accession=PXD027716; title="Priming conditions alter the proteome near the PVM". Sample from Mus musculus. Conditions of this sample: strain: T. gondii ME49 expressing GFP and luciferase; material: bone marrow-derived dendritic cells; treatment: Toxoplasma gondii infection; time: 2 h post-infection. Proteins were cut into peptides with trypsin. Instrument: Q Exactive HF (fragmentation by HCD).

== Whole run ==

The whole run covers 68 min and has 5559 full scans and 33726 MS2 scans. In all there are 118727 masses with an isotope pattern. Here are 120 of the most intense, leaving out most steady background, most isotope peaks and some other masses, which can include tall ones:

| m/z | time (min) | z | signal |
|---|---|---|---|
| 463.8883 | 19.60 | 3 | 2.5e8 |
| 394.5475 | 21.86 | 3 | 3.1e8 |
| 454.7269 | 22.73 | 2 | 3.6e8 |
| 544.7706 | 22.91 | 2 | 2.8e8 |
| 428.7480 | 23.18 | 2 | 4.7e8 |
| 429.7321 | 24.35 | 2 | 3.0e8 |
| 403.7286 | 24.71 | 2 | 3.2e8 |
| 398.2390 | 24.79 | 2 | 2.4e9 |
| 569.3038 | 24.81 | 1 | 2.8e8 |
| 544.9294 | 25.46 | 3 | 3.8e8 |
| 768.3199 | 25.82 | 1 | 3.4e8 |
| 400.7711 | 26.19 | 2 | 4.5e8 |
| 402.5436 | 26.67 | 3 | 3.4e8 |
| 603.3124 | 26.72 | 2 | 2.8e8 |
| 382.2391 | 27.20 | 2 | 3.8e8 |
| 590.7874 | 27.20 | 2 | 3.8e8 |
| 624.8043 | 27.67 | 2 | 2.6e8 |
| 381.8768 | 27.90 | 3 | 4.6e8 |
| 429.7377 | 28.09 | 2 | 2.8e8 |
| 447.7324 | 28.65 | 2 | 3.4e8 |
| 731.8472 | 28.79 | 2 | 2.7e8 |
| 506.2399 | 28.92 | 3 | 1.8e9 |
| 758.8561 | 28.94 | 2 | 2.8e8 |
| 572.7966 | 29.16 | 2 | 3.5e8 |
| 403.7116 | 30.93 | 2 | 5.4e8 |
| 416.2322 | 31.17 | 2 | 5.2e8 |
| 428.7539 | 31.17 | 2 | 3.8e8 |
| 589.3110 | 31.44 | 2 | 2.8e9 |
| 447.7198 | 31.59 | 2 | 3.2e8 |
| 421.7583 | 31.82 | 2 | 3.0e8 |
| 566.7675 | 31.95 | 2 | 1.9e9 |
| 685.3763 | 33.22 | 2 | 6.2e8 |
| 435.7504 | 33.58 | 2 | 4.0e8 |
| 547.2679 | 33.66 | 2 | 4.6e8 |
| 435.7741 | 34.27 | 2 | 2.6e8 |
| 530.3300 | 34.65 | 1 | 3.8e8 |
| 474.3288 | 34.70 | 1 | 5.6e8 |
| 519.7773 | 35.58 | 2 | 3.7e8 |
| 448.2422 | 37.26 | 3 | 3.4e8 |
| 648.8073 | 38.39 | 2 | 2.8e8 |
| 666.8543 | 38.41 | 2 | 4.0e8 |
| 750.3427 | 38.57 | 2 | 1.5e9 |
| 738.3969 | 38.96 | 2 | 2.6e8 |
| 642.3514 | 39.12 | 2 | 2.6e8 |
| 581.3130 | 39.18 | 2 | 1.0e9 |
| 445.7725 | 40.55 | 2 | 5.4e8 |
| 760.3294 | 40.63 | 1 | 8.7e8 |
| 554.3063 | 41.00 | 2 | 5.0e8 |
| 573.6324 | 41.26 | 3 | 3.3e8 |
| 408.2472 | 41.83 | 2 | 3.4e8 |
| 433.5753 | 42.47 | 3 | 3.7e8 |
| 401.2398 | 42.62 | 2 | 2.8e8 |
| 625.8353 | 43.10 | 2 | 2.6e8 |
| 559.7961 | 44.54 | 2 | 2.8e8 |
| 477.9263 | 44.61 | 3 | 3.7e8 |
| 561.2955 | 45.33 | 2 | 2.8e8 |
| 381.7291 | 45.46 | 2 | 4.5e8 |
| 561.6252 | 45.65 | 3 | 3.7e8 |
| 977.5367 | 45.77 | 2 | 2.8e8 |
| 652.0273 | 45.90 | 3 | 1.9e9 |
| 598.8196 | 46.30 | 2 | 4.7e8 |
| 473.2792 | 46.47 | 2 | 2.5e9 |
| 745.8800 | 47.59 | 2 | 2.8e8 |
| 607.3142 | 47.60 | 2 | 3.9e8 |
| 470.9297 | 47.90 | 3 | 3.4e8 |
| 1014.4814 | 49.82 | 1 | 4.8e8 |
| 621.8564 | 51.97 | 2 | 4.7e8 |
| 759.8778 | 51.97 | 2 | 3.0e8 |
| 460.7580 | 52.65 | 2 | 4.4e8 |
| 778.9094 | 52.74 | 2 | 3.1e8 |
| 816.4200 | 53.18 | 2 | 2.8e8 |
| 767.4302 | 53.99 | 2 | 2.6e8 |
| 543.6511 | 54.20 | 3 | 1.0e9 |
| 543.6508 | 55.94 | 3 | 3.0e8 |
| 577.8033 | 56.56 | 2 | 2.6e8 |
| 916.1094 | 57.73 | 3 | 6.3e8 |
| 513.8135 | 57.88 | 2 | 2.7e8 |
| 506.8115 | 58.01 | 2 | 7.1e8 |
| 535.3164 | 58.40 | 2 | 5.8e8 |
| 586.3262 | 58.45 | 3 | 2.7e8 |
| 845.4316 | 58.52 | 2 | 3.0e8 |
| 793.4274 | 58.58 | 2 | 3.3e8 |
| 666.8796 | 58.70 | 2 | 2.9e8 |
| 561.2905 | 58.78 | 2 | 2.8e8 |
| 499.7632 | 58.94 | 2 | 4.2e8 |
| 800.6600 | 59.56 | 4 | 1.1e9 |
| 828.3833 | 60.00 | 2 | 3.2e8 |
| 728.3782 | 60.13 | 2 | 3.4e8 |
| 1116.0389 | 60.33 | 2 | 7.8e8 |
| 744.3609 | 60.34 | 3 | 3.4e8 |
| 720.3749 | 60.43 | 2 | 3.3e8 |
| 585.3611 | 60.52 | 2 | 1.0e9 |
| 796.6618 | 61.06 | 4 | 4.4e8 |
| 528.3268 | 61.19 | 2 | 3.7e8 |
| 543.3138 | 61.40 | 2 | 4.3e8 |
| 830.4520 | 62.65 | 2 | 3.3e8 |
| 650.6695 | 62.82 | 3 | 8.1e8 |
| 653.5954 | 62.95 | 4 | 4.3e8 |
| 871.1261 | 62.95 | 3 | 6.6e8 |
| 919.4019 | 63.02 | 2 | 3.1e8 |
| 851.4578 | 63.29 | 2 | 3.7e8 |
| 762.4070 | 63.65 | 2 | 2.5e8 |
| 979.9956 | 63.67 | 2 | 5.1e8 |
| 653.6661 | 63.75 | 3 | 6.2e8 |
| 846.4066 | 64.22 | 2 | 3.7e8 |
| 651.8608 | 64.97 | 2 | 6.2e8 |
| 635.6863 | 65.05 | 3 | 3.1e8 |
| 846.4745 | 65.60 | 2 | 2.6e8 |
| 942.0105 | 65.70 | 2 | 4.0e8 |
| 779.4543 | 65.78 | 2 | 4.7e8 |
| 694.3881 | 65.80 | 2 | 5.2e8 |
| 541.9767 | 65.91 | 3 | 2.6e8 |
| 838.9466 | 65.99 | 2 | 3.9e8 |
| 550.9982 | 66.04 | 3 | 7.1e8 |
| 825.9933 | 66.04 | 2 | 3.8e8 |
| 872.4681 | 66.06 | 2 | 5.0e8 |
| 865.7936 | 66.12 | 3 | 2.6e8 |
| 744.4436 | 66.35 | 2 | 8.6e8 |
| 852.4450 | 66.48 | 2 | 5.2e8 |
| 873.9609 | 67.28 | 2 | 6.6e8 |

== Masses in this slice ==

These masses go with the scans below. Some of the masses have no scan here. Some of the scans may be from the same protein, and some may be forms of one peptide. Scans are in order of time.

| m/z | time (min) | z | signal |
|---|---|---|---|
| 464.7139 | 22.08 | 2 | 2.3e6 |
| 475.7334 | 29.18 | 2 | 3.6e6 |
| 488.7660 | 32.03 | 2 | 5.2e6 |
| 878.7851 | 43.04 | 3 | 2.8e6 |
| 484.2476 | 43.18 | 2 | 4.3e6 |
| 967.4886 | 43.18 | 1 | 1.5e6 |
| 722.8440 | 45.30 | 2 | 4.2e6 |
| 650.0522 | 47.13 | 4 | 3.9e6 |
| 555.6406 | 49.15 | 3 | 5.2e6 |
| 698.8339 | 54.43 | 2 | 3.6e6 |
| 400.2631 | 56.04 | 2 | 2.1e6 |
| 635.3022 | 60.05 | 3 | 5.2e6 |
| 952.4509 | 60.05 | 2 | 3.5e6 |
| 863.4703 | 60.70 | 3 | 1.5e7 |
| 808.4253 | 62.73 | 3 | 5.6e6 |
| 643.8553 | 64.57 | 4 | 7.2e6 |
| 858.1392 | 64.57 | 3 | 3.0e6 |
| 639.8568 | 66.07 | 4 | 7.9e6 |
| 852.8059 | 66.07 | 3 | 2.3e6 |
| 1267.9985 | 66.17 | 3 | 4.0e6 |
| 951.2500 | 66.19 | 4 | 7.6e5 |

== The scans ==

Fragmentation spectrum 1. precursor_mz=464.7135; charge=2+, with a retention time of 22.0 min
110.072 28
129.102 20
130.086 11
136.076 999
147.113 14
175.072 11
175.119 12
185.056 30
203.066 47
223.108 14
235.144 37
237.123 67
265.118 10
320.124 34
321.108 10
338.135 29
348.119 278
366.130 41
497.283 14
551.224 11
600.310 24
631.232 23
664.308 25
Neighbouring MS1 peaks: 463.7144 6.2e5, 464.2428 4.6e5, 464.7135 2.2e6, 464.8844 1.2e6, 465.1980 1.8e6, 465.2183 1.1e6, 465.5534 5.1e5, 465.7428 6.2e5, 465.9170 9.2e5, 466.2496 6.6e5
Suggested sequence: TYLDM(+15.99)NR (fairly confident)
From: Vacuolar protein sorting-associated protein 18 homolog (Vps18, Q8R307)
Marked peaks: 175.119 = y1, 551.224 = y4, 664.308 = y5, 265.118 = b2, 600.310 = y5-CH4SO, 237.123 = a2, 136.076 = Imm-Y

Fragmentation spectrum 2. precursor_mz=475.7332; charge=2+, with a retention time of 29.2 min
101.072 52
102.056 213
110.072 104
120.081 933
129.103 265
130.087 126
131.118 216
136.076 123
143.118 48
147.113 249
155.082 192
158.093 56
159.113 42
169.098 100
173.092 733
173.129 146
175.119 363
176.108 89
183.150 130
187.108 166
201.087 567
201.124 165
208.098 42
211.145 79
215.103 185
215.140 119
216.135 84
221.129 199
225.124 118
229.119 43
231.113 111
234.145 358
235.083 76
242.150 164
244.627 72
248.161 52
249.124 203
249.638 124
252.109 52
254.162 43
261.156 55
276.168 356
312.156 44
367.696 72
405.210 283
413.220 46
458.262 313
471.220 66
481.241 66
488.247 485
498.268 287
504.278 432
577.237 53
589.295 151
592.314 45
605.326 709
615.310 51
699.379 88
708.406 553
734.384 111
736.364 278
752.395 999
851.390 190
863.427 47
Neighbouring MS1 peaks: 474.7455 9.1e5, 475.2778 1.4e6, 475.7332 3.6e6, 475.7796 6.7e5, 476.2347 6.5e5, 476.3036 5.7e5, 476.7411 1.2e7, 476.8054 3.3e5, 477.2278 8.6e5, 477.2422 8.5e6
Suggested sequence: VDFTPSER (confident)
From: Vacuolar protein sorting-associated protein 18 homolog (Vps18, Q8R307)
Marked peaks: 175.119 = y1, 488.247 = y4, 244.627 = y4++, 589.295 = y5, 736.364 = y6, 851.390 = y7, 215.103 = b2, 158.093 = y1-NH3, 471.220 = y4-NH3, 187.108 = a2, 102.056 = Imm-E, 120.081 = Imm-F

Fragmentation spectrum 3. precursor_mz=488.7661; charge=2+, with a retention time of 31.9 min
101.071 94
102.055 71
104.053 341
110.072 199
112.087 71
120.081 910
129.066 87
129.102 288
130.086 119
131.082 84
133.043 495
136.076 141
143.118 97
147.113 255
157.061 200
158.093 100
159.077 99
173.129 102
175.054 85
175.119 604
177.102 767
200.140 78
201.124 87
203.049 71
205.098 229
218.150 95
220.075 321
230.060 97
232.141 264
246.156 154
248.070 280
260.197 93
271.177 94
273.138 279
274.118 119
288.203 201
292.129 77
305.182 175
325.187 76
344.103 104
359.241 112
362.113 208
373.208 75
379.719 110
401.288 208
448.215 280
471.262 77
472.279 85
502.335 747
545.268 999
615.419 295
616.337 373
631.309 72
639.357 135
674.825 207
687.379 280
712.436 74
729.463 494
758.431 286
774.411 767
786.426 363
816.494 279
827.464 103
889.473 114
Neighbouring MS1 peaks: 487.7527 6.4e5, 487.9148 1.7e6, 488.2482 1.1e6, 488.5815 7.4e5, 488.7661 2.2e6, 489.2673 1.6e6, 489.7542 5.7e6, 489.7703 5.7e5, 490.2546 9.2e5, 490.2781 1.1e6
Suggested sequence: C(+57.02)SNITIIR (confident)
From: Uridine phosphorylase 1 (Upp1, P52624)
Marked peaks: 175.119 = y1, 288.203 = y2, 401.288 = y3, 502.335 = y4, 615.419 = y5, 729.463 = y6, 816.494 = y7, 248.070 = b2, 362.113 = b3, 158.093 = y1-NH3, 271.177 = y2-NH3, 712.436 = y6-NH3, 230.060 = b2-H2O, 344.103 = b3-H2O, 133.043 = a1, 220.075 = a2, 112.087 = Imm-R-NH3
Probably co-isolated: GFSAEQIAR (2+), giving 205.098 = b2, 246.156 = y2, 292.129 = b3, 359.241 = y3, 616.337 = y5, 687.379 = y6, 774.411 = y7

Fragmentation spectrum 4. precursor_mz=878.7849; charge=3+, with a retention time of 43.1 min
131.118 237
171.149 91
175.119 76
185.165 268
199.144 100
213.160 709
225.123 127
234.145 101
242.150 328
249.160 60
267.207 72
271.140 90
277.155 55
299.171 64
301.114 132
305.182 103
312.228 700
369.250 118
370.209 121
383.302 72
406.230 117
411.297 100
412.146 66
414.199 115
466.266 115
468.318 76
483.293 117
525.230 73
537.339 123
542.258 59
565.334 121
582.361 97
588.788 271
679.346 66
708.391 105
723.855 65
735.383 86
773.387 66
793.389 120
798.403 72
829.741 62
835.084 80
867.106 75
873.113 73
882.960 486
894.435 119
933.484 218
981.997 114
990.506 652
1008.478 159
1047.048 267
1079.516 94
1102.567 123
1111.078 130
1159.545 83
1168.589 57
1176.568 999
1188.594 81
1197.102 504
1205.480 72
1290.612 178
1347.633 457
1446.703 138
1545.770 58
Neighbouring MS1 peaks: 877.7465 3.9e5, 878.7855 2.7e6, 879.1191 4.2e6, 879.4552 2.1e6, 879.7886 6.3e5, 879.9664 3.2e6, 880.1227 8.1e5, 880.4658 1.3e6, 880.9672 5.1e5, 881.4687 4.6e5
Suggested sequence: LQGDQINTPHDVLVEYQQRPQR (fairly confident)
From: Uridine phosphorylase 1 (Upp1, P52624)
Marked peaks: 175.119 = y1, 708.391 = y11++, 882.960 = y14++, 933.484 = y15++, 990.506 = y16++, 1047.048 = y17++, 1111.078 = y18++, 1168.589 = y19++, 1197.102 = y20++, 798.403 = y20+++, 242.150 = b2, 299.171 = b3, 414.199 = b4, 542.258 = b5, 981.997 = y16-NH3++, 1102.567 = y18-NH3++, 1188.594 = y20-NH3++, 225.123 = b2-NH3, 525.230 = b5-NH3, 873.113 = precursor-NH3+++, 301.114 = int. QGD
Probably co-isolated: VIVVGNPANTNC(+57.02)LTASK (2+), giving 213.160 = b2, 234.145 = y2, 305.182 = y3, 312.228 = b3, 406.230 = y4, 411.297 = b4, 468.318 = b5, 582.361 = b6, 679.346 = y6, 793.389 = y7, 894.435 = y8, 1008.478 = y9, 1079.516 = y10, 1176.568 = y11, 1290.612 = y12, 1347.633 = y13, 1446.703 = y14, 1545.770 = y15

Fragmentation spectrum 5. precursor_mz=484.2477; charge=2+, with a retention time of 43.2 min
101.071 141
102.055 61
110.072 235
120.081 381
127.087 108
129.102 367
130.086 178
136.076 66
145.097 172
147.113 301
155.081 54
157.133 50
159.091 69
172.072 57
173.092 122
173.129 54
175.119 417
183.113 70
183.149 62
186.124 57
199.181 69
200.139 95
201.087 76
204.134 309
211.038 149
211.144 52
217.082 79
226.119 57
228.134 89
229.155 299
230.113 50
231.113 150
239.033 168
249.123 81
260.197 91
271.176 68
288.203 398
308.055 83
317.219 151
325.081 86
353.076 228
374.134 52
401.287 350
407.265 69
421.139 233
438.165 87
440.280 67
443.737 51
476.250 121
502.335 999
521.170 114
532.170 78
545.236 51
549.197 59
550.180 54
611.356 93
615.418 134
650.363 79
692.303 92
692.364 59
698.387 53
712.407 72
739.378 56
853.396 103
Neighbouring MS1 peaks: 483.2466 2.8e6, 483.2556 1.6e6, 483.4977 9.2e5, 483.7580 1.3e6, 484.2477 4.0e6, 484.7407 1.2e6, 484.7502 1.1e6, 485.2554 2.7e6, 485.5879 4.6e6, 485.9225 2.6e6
Relative to scan 3, this peptide measures about 9.04 Da lighter. The peaks in common include that scan's y1, y2, y3, y4 and y5. Shifted by that mass: that scan's b2 to 239.033, b3 to 353.076.
Suggested sequence: C(+47.98)SNITIIR (fairly confident)
From: Uridine phosphorylase 1 (Upp1, P52624)
Marked peaks: 175.119 = y1, 288.203 = y2, 401.287 = y3, 502.335 = y4, 615.418 = y5, 239.033 = b2, 353.076 = b3, 271.176 = y2-NH3, 549.197 = b5-H2O, 550.180 = b5-NH3, 211.038 = a2, 325.081 = a3

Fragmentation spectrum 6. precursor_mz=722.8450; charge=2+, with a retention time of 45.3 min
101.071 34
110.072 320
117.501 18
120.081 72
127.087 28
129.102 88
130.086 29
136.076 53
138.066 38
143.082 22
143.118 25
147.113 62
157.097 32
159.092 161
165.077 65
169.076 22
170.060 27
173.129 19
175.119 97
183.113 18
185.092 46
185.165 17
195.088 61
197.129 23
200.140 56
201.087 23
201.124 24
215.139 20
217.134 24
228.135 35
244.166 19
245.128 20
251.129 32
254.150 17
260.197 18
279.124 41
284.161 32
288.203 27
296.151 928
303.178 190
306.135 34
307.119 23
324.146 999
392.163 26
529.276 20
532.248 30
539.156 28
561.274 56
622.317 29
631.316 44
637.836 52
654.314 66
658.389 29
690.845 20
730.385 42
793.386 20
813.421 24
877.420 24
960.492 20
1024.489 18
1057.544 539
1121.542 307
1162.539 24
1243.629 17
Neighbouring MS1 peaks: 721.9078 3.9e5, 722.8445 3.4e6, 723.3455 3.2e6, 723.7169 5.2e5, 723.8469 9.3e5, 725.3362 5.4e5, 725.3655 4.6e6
Suggested sequence: no peptide assigned

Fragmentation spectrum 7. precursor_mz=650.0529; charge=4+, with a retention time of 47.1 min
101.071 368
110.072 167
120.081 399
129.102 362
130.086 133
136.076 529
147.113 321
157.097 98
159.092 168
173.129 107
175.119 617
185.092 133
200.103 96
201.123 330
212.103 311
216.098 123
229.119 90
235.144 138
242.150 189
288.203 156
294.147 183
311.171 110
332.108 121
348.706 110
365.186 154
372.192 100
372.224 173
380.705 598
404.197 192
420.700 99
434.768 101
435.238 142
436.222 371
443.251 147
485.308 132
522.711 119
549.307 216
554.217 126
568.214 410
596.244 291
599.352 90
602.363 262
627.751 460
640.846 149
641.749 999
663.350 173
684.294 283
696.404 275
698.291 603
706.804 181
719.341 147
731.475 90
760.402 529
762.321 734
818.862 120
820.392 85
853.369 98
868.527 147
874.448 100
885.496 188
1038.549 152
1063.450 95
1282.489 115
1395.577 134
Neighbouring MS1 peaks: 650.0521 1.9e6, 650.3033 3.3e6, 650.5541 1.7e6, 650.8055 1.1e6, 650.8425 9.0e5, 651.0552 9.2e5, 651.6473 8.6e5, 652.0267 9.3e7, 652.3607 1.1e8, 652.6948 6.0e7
Suggested sequence: DLENHHNDC(+57.02)FIQLSNPNIAAM(+15.99)K (confident)
From: Uridine phosphorylase 1 (Upp1, P52624)
Marked peaks: 147.113 = y1, 294.147 = y2, 365.186 = y3, 436.222 = y4, 549.307 = y5, 663.350 = y6, 760.402 = y7, 380.705 = y7++, 874.448 = y8, 229.119 = b2, 568.214 = b9++, 1282.489 = b10, 641.749 = b10++, 1395.577 = b11, 698.291 = b11++, 762.321 = b12++, 818.862 = b13++, 129.102 = y1-H2O, 130.086 = y1-NH3, 372.224 = y4-CH4SO, 485.308 = y5-CH4SO, 599.352 = y6-CH4SO, 696.404 = y7-CH4SO, 348.706 = y7-CH4SO++, 372.192 = y7-NH3++, 853.369 = b14-H2O++, 201.123 = a2, 212.103 = int. NP, 242.150 = int. IQ, 101.071 = Imm-Q, 110.072 = Imm-H, 120.081 = Imm-F

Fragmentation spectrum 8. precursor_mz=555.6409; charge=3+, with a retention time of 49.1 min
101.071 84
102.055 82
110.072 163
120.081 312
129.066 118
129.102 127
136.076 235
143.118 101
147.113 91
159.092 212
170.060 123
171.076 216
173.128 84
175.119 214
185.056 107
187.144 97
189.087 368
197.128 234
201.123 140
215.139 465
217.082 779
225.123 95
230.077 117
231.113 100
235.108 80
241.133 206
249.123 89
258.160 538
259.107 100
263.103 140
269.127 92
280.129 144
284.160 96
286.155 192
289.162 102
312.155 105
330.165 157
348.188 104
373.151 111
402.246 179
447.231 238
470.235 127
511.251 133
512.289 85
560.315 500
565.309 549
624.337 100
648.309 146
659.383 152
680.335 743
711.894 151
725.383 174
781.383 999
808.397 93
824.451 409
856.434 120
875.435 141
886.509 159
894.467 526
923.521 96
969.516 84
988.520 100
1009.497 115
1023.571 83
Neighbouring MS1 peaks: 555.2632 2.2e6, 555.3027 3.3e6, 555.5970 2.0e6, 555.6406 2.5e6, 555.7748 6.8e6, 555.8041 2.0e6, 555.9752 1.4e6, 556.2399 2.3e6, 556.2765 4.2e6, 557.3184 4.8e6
Suggested sequence: ELGTQLHNLVLNSAR (confident)
From: Arf-GAP with coiled-coil, ANK repeat and PH domain-containing protein 1 (Acap1, Q8K2H4)
Marked peaks: 175.119 = y1, 447.231 = y4, 560.315 = y5, 659.383 = y6, 886.509 = y8, 1023.571 = y9, 512.289 = y9++, 711.894 = y13++, 225.123 = b2-H2O, 511.251 = b5-H2O, 624.337 = b6-H2O, 875.435 = b8-H2O, 988.520 = b9-H2O, 102.055 = a1, 215.139 = a2, 101.071 = Imm-Q, 110.072 = Imm-H
Probably co-isolated: TDLTDYLNR (2+), giving 217.082 = b2, 289.162 = y2, 330.165 = b3, 402.246 = y3, 565.309 = y4, 680.335 = y5, 781.383 = y6, 894.467 = y7, 1009.497 = y8

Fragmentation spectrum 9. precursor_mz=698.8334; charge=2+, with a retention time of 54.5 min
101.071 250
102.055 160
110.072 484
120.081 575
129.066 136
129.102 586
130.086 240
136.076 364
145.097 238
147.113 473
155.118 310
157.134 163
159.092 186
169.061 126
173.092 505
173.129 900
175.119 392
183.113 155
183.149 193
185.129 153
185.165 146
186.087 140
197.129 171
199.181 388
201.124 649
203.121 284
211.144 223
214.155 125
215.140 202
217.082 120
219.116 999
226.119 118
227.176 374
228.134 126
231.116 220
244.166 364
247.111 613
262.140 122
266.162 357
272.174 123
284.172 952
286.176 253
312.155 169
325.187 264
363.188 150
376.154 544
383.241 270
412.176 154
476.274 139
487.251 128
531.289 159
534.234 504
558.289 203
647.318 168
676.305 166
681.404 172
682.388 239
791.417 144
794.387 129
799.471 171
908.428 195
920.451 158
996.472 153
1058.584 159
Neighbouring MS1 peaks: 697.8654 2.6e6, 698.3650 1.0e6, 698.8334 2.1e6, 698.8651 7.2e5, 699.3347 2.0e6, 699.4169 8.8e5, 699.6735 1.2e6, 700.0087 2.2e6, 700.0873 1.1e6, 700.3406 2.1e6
Suggested sequence: M(+15.99)VEINFLC(+47.98)VHK (fairly confident)
From: Glycylpeptide N-tetradecanoyltransferase 1 (Nmt1, O70310) (or a close relative)
Marked peaks: 147.113 = y1, 284.172 = y2, 383.241 = y3, 534.234 = y4, 647.318 = y5, 794.387 = y6, 908.428 = y7, 247.111 = b2, 376.154 = b3, 129.102 = y1-H2O, 130.086 = y1-NH3, 266.162 = y2-H2O, 183.113 = b2-CH4SO, 312.155 = b3-CH4SO, 219.116 = a2, 102.055 = Imm-E, 110.072 = Imm-H, 120.081 = Imm-F

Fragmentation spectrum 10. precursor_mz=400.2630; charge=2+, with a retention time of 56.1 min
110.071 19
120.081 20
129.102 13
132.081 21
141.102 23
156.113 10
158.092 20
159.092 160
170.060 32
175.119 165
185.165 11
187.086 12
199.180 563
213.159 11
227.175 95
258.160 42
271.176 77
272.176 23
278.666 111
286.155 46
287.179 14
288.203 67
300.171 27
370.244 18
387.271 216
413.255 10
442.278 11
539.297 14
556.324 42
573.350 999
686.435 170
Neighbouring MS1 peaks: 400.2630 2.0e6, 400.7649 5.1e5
Suggested sequence: unassigned

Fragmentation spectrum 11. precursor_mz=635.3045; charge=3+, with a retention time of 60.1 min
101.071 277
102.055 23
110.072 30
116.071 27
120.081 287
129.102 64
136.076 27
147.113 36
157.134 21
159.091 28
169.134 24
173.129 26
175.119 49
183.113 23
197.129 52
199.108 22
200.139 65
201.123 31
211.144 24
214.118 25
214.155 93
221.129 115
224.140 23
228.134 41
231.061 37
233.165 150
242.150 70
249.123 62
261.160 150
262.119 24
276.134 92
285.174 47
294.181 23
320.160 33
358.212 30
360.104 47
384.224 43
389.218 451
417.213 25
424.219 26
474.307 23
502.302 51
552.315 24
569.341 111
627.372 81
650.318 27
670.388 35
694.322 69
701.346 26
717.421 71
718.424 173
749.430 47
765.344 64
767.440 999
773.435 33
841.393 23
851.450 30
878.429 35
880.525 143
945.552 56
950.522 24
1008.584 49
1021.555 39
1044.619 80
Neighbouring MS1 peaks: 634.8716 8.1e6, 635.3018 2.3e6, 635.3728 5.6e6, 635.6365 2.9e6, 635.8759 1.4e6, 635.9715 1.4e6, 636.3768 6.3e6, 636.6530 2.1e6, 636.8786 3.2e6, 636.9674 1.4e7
Suggested sequence: M(+15.99)KGFDVFNALDLM(+15.99)ENK (confident)
From: Glycylpeptide N-tetradecanoyltransferase 1 (Nmt1, O70310)
Marked peaks: 147.113 = y1, 650.318 = y5, 765.344 = y6, 878.429 = y7, 276.134 = b2, 694.322 = b6, 841.393 = b7, 129.102 = y1-H2O, 701.346 = y6-CH4SO, 102.055 = Imm-E, 120.081 = Imm-F
Probably co-isolated: LFQLPTPPLSR (2+), giving 175.119 = y1, 261.160 = b2, 389.218 = b3, 502.302 = b4, 569.341 = y5, 670.388 = y6, 767.440 = y7, 880.525 = y8, 1008.584 = y9

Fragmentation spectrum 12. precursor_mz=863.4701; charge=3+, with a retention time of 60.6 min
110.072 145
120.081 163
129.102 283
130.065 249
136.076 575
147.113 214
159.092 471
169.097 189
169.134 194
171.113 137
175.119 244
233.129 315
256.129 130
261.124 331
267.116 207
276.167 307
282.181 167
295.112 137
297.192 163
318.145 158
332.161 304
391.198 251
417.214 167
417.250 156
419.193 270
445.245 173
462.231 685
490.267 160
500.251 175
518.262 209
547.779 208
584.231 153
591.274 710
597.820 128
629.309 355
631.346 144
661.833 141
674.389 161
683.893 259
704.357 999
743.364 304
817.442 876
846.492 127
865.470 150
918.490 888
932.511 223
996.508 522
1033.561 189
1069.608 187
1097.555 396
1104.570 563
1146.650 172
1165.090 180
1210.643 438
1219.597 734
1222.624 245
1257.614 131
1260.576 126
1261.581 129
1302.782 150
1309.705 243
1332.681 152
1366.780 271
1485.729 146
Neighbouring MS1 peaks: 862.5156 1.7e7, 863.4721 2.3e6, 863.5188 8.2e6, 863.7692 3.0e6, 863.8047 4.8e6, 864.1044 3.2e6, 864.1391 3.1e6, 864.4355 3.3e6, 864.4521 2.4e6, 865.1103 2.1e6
Suggested sequence: AGPVLSVSHGM(+15.99)GIPSIGIM(+15.99)LHELIK (tentative)
From: Uridine phosphorylase 1 (Upp1, P52624), if the peptide is right
Marked peaks: 147.113 = y1, 1069.608 = y9, 1366.780 = y12, 683.893 = y12++, 1222.624 = b13, 129.102 = y1-H2O, 1302.782 = y12-CH4SO, 110.072 = Imm-H
Probably co-isolated: YPALTKPENQDIDWTLLEGETR (3+), giving 175.119 = y1, 261.124 = b2, 276.167 = y2, 332.161 = b3, 445.245 = b4, 462.231 = y4, 591.274 = y5, 674.389 = b6, 704.357 = y6, 817.442 = y7, 918.490 = y8, 1104.570 = y9, 1219.597 = y10, 1257.614 = b11, 1332.681 = y11, 1485.729 = b13

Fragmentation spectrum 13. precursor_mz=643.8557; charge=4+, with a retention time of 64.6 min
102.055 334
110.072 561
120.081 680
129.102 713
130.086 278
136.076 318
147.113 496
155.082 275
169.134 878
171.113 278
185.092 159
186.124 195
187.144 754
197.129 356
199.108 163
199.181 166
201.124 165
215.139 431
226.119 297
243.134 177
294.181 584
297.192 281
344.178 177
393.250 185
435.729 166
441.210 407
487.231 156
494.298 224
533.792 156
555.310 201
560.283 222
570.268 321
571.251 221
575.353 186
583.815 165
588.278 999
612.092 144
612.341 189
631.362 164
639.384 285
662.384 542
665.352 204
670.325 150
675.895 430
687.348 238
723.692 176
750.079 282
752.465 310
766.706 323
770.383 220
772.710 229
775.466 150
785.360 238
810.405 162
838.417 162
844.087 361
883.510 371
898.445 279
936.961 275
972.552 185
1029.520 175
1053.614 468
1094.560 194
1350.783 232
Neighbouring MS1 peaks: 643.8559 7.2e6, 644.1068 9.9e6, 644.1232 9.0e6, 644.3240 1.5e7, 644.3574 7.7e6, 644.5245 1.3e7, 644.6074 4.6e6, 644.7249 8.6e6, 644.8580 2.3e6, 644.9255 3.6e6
Suggested sequence: AGPVLSVSHGM(+15.99)GIPSIGIMLHELIK (fairly confident)
From: Uridine phosphorylase 1 (Upp1, P52624)
Marked peaks: 147.113 = y1, 187.144 = y3++, 639.384 = y5, 752.465 = y6, 883.510 = y7, 1053.614 = y9, 1350.783 = y12, 675.895 = y12++, 750.079 = y21+++, 226.119 = b3, 129.102 = y1-H2O, 130.086 = y1-NH3, 102.055 = Imm-E, 110.072 = Imm-H
Probably co-isolated: TPAGNFVTLEEGKGDLEEYGHDLLHTVFK (5+), giving 199.108 = b2, 294.181 = y2, 393.250 = y3, 441.210 = b5, 494.298 = y4, 588.278 = b6, 631.362 = y5, 687.348 = b7, 972.552 = y8

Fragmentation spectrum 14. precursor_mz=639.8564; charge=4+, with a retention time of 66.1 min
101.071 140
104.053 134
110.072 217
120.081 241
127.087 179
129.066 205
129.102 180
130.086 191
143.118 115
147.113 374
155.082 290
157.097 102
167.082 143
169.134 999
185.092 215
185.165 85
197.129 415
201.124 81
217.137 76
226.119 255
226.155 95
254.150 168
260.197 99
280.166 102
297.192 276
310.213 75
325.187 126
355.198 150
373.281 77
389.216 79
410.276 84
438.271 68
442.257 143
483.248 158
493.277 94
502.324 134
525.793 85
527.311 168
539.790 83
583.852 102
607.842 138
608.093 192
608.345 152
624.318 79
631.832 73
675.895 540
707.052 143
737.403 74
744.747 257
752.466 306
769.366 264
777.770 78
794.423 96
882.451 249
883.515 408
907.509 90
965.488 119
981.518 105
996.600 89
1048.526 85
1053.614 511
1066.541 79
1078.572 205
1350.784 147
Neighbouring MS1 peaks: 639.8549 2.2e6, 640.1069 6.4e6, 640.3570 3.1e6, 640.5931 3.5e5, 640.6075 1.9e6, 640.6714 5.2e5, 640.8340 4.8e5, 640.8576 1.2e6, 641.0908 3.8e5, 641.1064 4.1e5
Against scan 13, this peptide measures about 16.00 Da lighter. Shared peaks include scan 13's b3, y1, y6, y7, y9, y12 and y12++. Moved by the same mass, divided by the ion's charge: scan 13's y21+++ to 744.747.
Suggested sequence: AGPVLSVSHGMGIPSIGIMLHELIK (confident)
From: Uridine phosphorylase 1 (Upp1, P52624)
Marked peaks: 147.113 = y1, 260.197 = y2, 373.281 = y3, 502.324 = y4, 752.466 = y6, 883.515 = y7, 442.257 = y7++, 996.600 = y8, 1053.614 = y9, 527.311 = y9++, 583.852 = y10++, 1350.784 = y12, 675.895 = y12++, 707.052 = y20+++, 744.747 = y21+++, 777.770 = y22+++, 607.842 = y23++++, 129.066 = b2, 226.119 = b3, 325.187 = b4, 438.271 = b5, 129.102 = y1-H2O, 130.086 = y1-NH3, 101.071 = a2, 297.192 = a4, 410.276 = a5, 127.087 = int. GP-CO, 155.082 = int. GP, 157.097 = int. PS-CO, 167.082 = int. PS-H2O, 169.134 = int. PV-CO, 185.092 = int. PS, 197.129 = int. PV, 201.124 = int. LS, 254.150 = int. GPV, 310.213 = int. PVL, 355.198 = int. GIPS, 493.277 = int. LHEL, 104.053 = Imm-M, 110.072 = Imm-H, 608.093 = y23++++ iso1, 608.345 = y23++++ iso2

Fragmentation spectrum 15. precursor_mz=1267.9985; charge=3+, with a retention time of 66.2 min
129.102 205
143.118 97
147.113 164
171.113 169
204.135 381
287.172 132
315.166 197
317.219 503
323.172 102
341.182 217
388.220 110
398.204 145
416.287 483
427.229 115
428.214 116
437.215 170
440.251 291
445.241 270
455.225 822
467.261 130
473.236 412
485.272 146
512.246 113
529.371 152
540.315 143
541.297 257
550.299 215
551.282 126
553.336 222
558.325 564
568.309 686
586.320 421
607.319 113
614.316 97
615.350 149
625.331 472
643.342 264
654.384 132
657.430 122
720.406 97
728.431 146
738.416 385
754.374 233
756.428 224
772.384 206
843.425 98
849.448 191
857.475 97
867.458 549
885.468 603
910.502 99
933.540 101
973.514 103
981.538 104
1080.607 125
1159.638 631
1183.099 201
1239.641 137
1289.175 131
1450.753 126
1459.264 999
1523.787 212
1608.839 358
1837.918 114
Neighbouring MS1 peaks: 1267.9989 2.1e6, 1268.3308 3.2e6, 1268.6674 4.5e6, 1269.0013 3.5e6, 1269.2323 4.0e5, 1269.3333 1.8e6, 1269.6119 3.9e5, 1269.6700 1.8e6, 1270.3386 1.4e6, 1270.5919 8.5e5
Suggested sequence: IGTSGGIGLEPGSVVITQQAVNEC(+57.02)FKPEFEQIVLGK (confident)
From: Uridine phosphorylase 1 (Upp1, P52624)
Marked peaks: 147.113 = y1, 204.135 = y2, 317.219 = y3, 416.287 = y4, 529.371 = y5, 657.430 = y6, 933.540 = y8, 1159.638 = y10, 1837.918 = y15, 1183.099 = y20++, 1239.641 = y21++, 1289.175 = y22++, 1459.264 = y26++, 1523.787 = y27++, 1608.839 = y29++, 171.113 = b2, 473.236 = b6, 586.320 = b7, 643.342 = b8, 756.428 = b9, 885.468 = b10, 129.102 = y1-H2O, 1450.753 = y26-NH3++, 341.182 = b4-H2O, 398.204 = b5-H2O, 455.225 = b6-H2O, 568.309 = b7-H2O, 625.331 = b8-H2O, 738.416 = b9-H2O, 867.458 = b10-H2O, 143.118 = a2, 445.241 = a6, 558.325 = a7, 615.350 = a8, 728.431 = a9, 857.475 = a10, 315.166 = int. SGGI, 427.229 = int. QQAV, 440.251 = int. PGSVV, 553.336 = int. PGSVVI

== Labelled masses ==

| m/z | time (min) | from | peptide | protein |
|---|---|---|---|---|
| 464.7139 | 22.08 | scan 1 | TYLDM(+15.99)NR | Vps18 |
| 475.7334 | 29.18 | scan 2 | VDFTPSER | Vps18 |
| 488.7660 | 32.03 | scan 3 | C(+57.02)SNITIIR | Upp1 |
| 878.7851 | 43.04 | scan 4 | LQGDQINTPHDVLVEYQQRPQR | Upp1 |
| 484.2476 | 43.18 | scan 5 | C(+47.98)SNITIIR | Upp1 |
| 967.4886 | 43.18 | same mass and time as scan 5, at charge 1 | C(+47.98)SNITIIR | Upp1 |
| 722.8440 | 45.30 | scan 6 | unknown | - |
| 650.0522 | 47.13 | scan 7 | DLENHHNDC(+57.02)FIQLSNPNIAAM(+15.99)K | Upp1 |
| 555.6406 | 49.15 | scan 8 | ELGTQLHNLVLNSAR | Acap1 |
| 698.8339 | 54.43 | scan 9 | M(+15.99)VEINFLC(+47.98)VHK | Nmt1 (or a close relative) |
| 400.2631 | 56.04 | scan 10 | unknown | - |
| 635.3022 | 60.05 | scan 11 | M(+15.99)KGFDVFNALDLM(+15.99)ENK | Nmt1 |
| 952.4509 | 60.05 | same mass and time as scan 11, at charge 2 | M(+15.99)KGFDVFNALDLM(+15.99)ENK | Nmt1 |
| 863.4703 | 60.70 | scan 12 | AGPVLSVSHGM(+15.99)GIPSIGIM(+15.99)LHELIK (uncertain) | Upp1, if the peptide is right |
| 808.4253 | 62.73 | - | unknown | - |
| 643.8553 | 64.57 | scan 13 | AGPVLSVSHGM(+15.99)GIPSIGIMLHELIK | Upp1 |
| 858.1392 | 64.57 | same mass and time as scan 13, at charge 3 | AGPVLSVSHGM(+15.99)GIPSIGIMLHELIK | Upp1 |
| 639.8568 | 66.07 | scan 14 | AGPVLSVSHGMGIPSIGIMLHELIK | Upp1 |
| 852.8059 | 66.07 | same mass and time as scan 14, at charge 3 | AGPVLSVSHGMGIPSIGIMLHELIK | Upp1 |
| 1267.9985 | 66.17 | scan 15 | IGTSGGIGLEPGSVVITQQAVNEC(+57.02)FKPEFEQIVLGK | Upp1 |
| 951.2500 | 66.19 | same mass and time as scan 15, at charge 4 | IGTSGGIGLEPGSVVITQQAVNEC(+57.02)FKPEFEQIVLGK | Upp1 |

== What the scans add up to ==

- Scans 1 and 2: 2 peptides of Vacuolar protein sorting-associated protein 18 homolog (Vps18, Q8R307). These scans cover residues 49-56 and 401-407 of its 973 residues.
- Scans 3, 4, 5, 7, 13, 14 and 15: 5 peptides of Uridine phosphorylase 1 (Upp1, P52624). These scans cover residues 10-31, 101-125, 132-175 and 277-298 of its 311 residues. Scan 12 may belong here too.
- Scans 9 and 11: 2 peptides of Glycylpeptide N-tetradecanoyltransferase 1 (Nmt1, O70310). These scans cover residues 242-252 and 444-459 of its 496 residues. 1 of the peptides could also come from a close relative.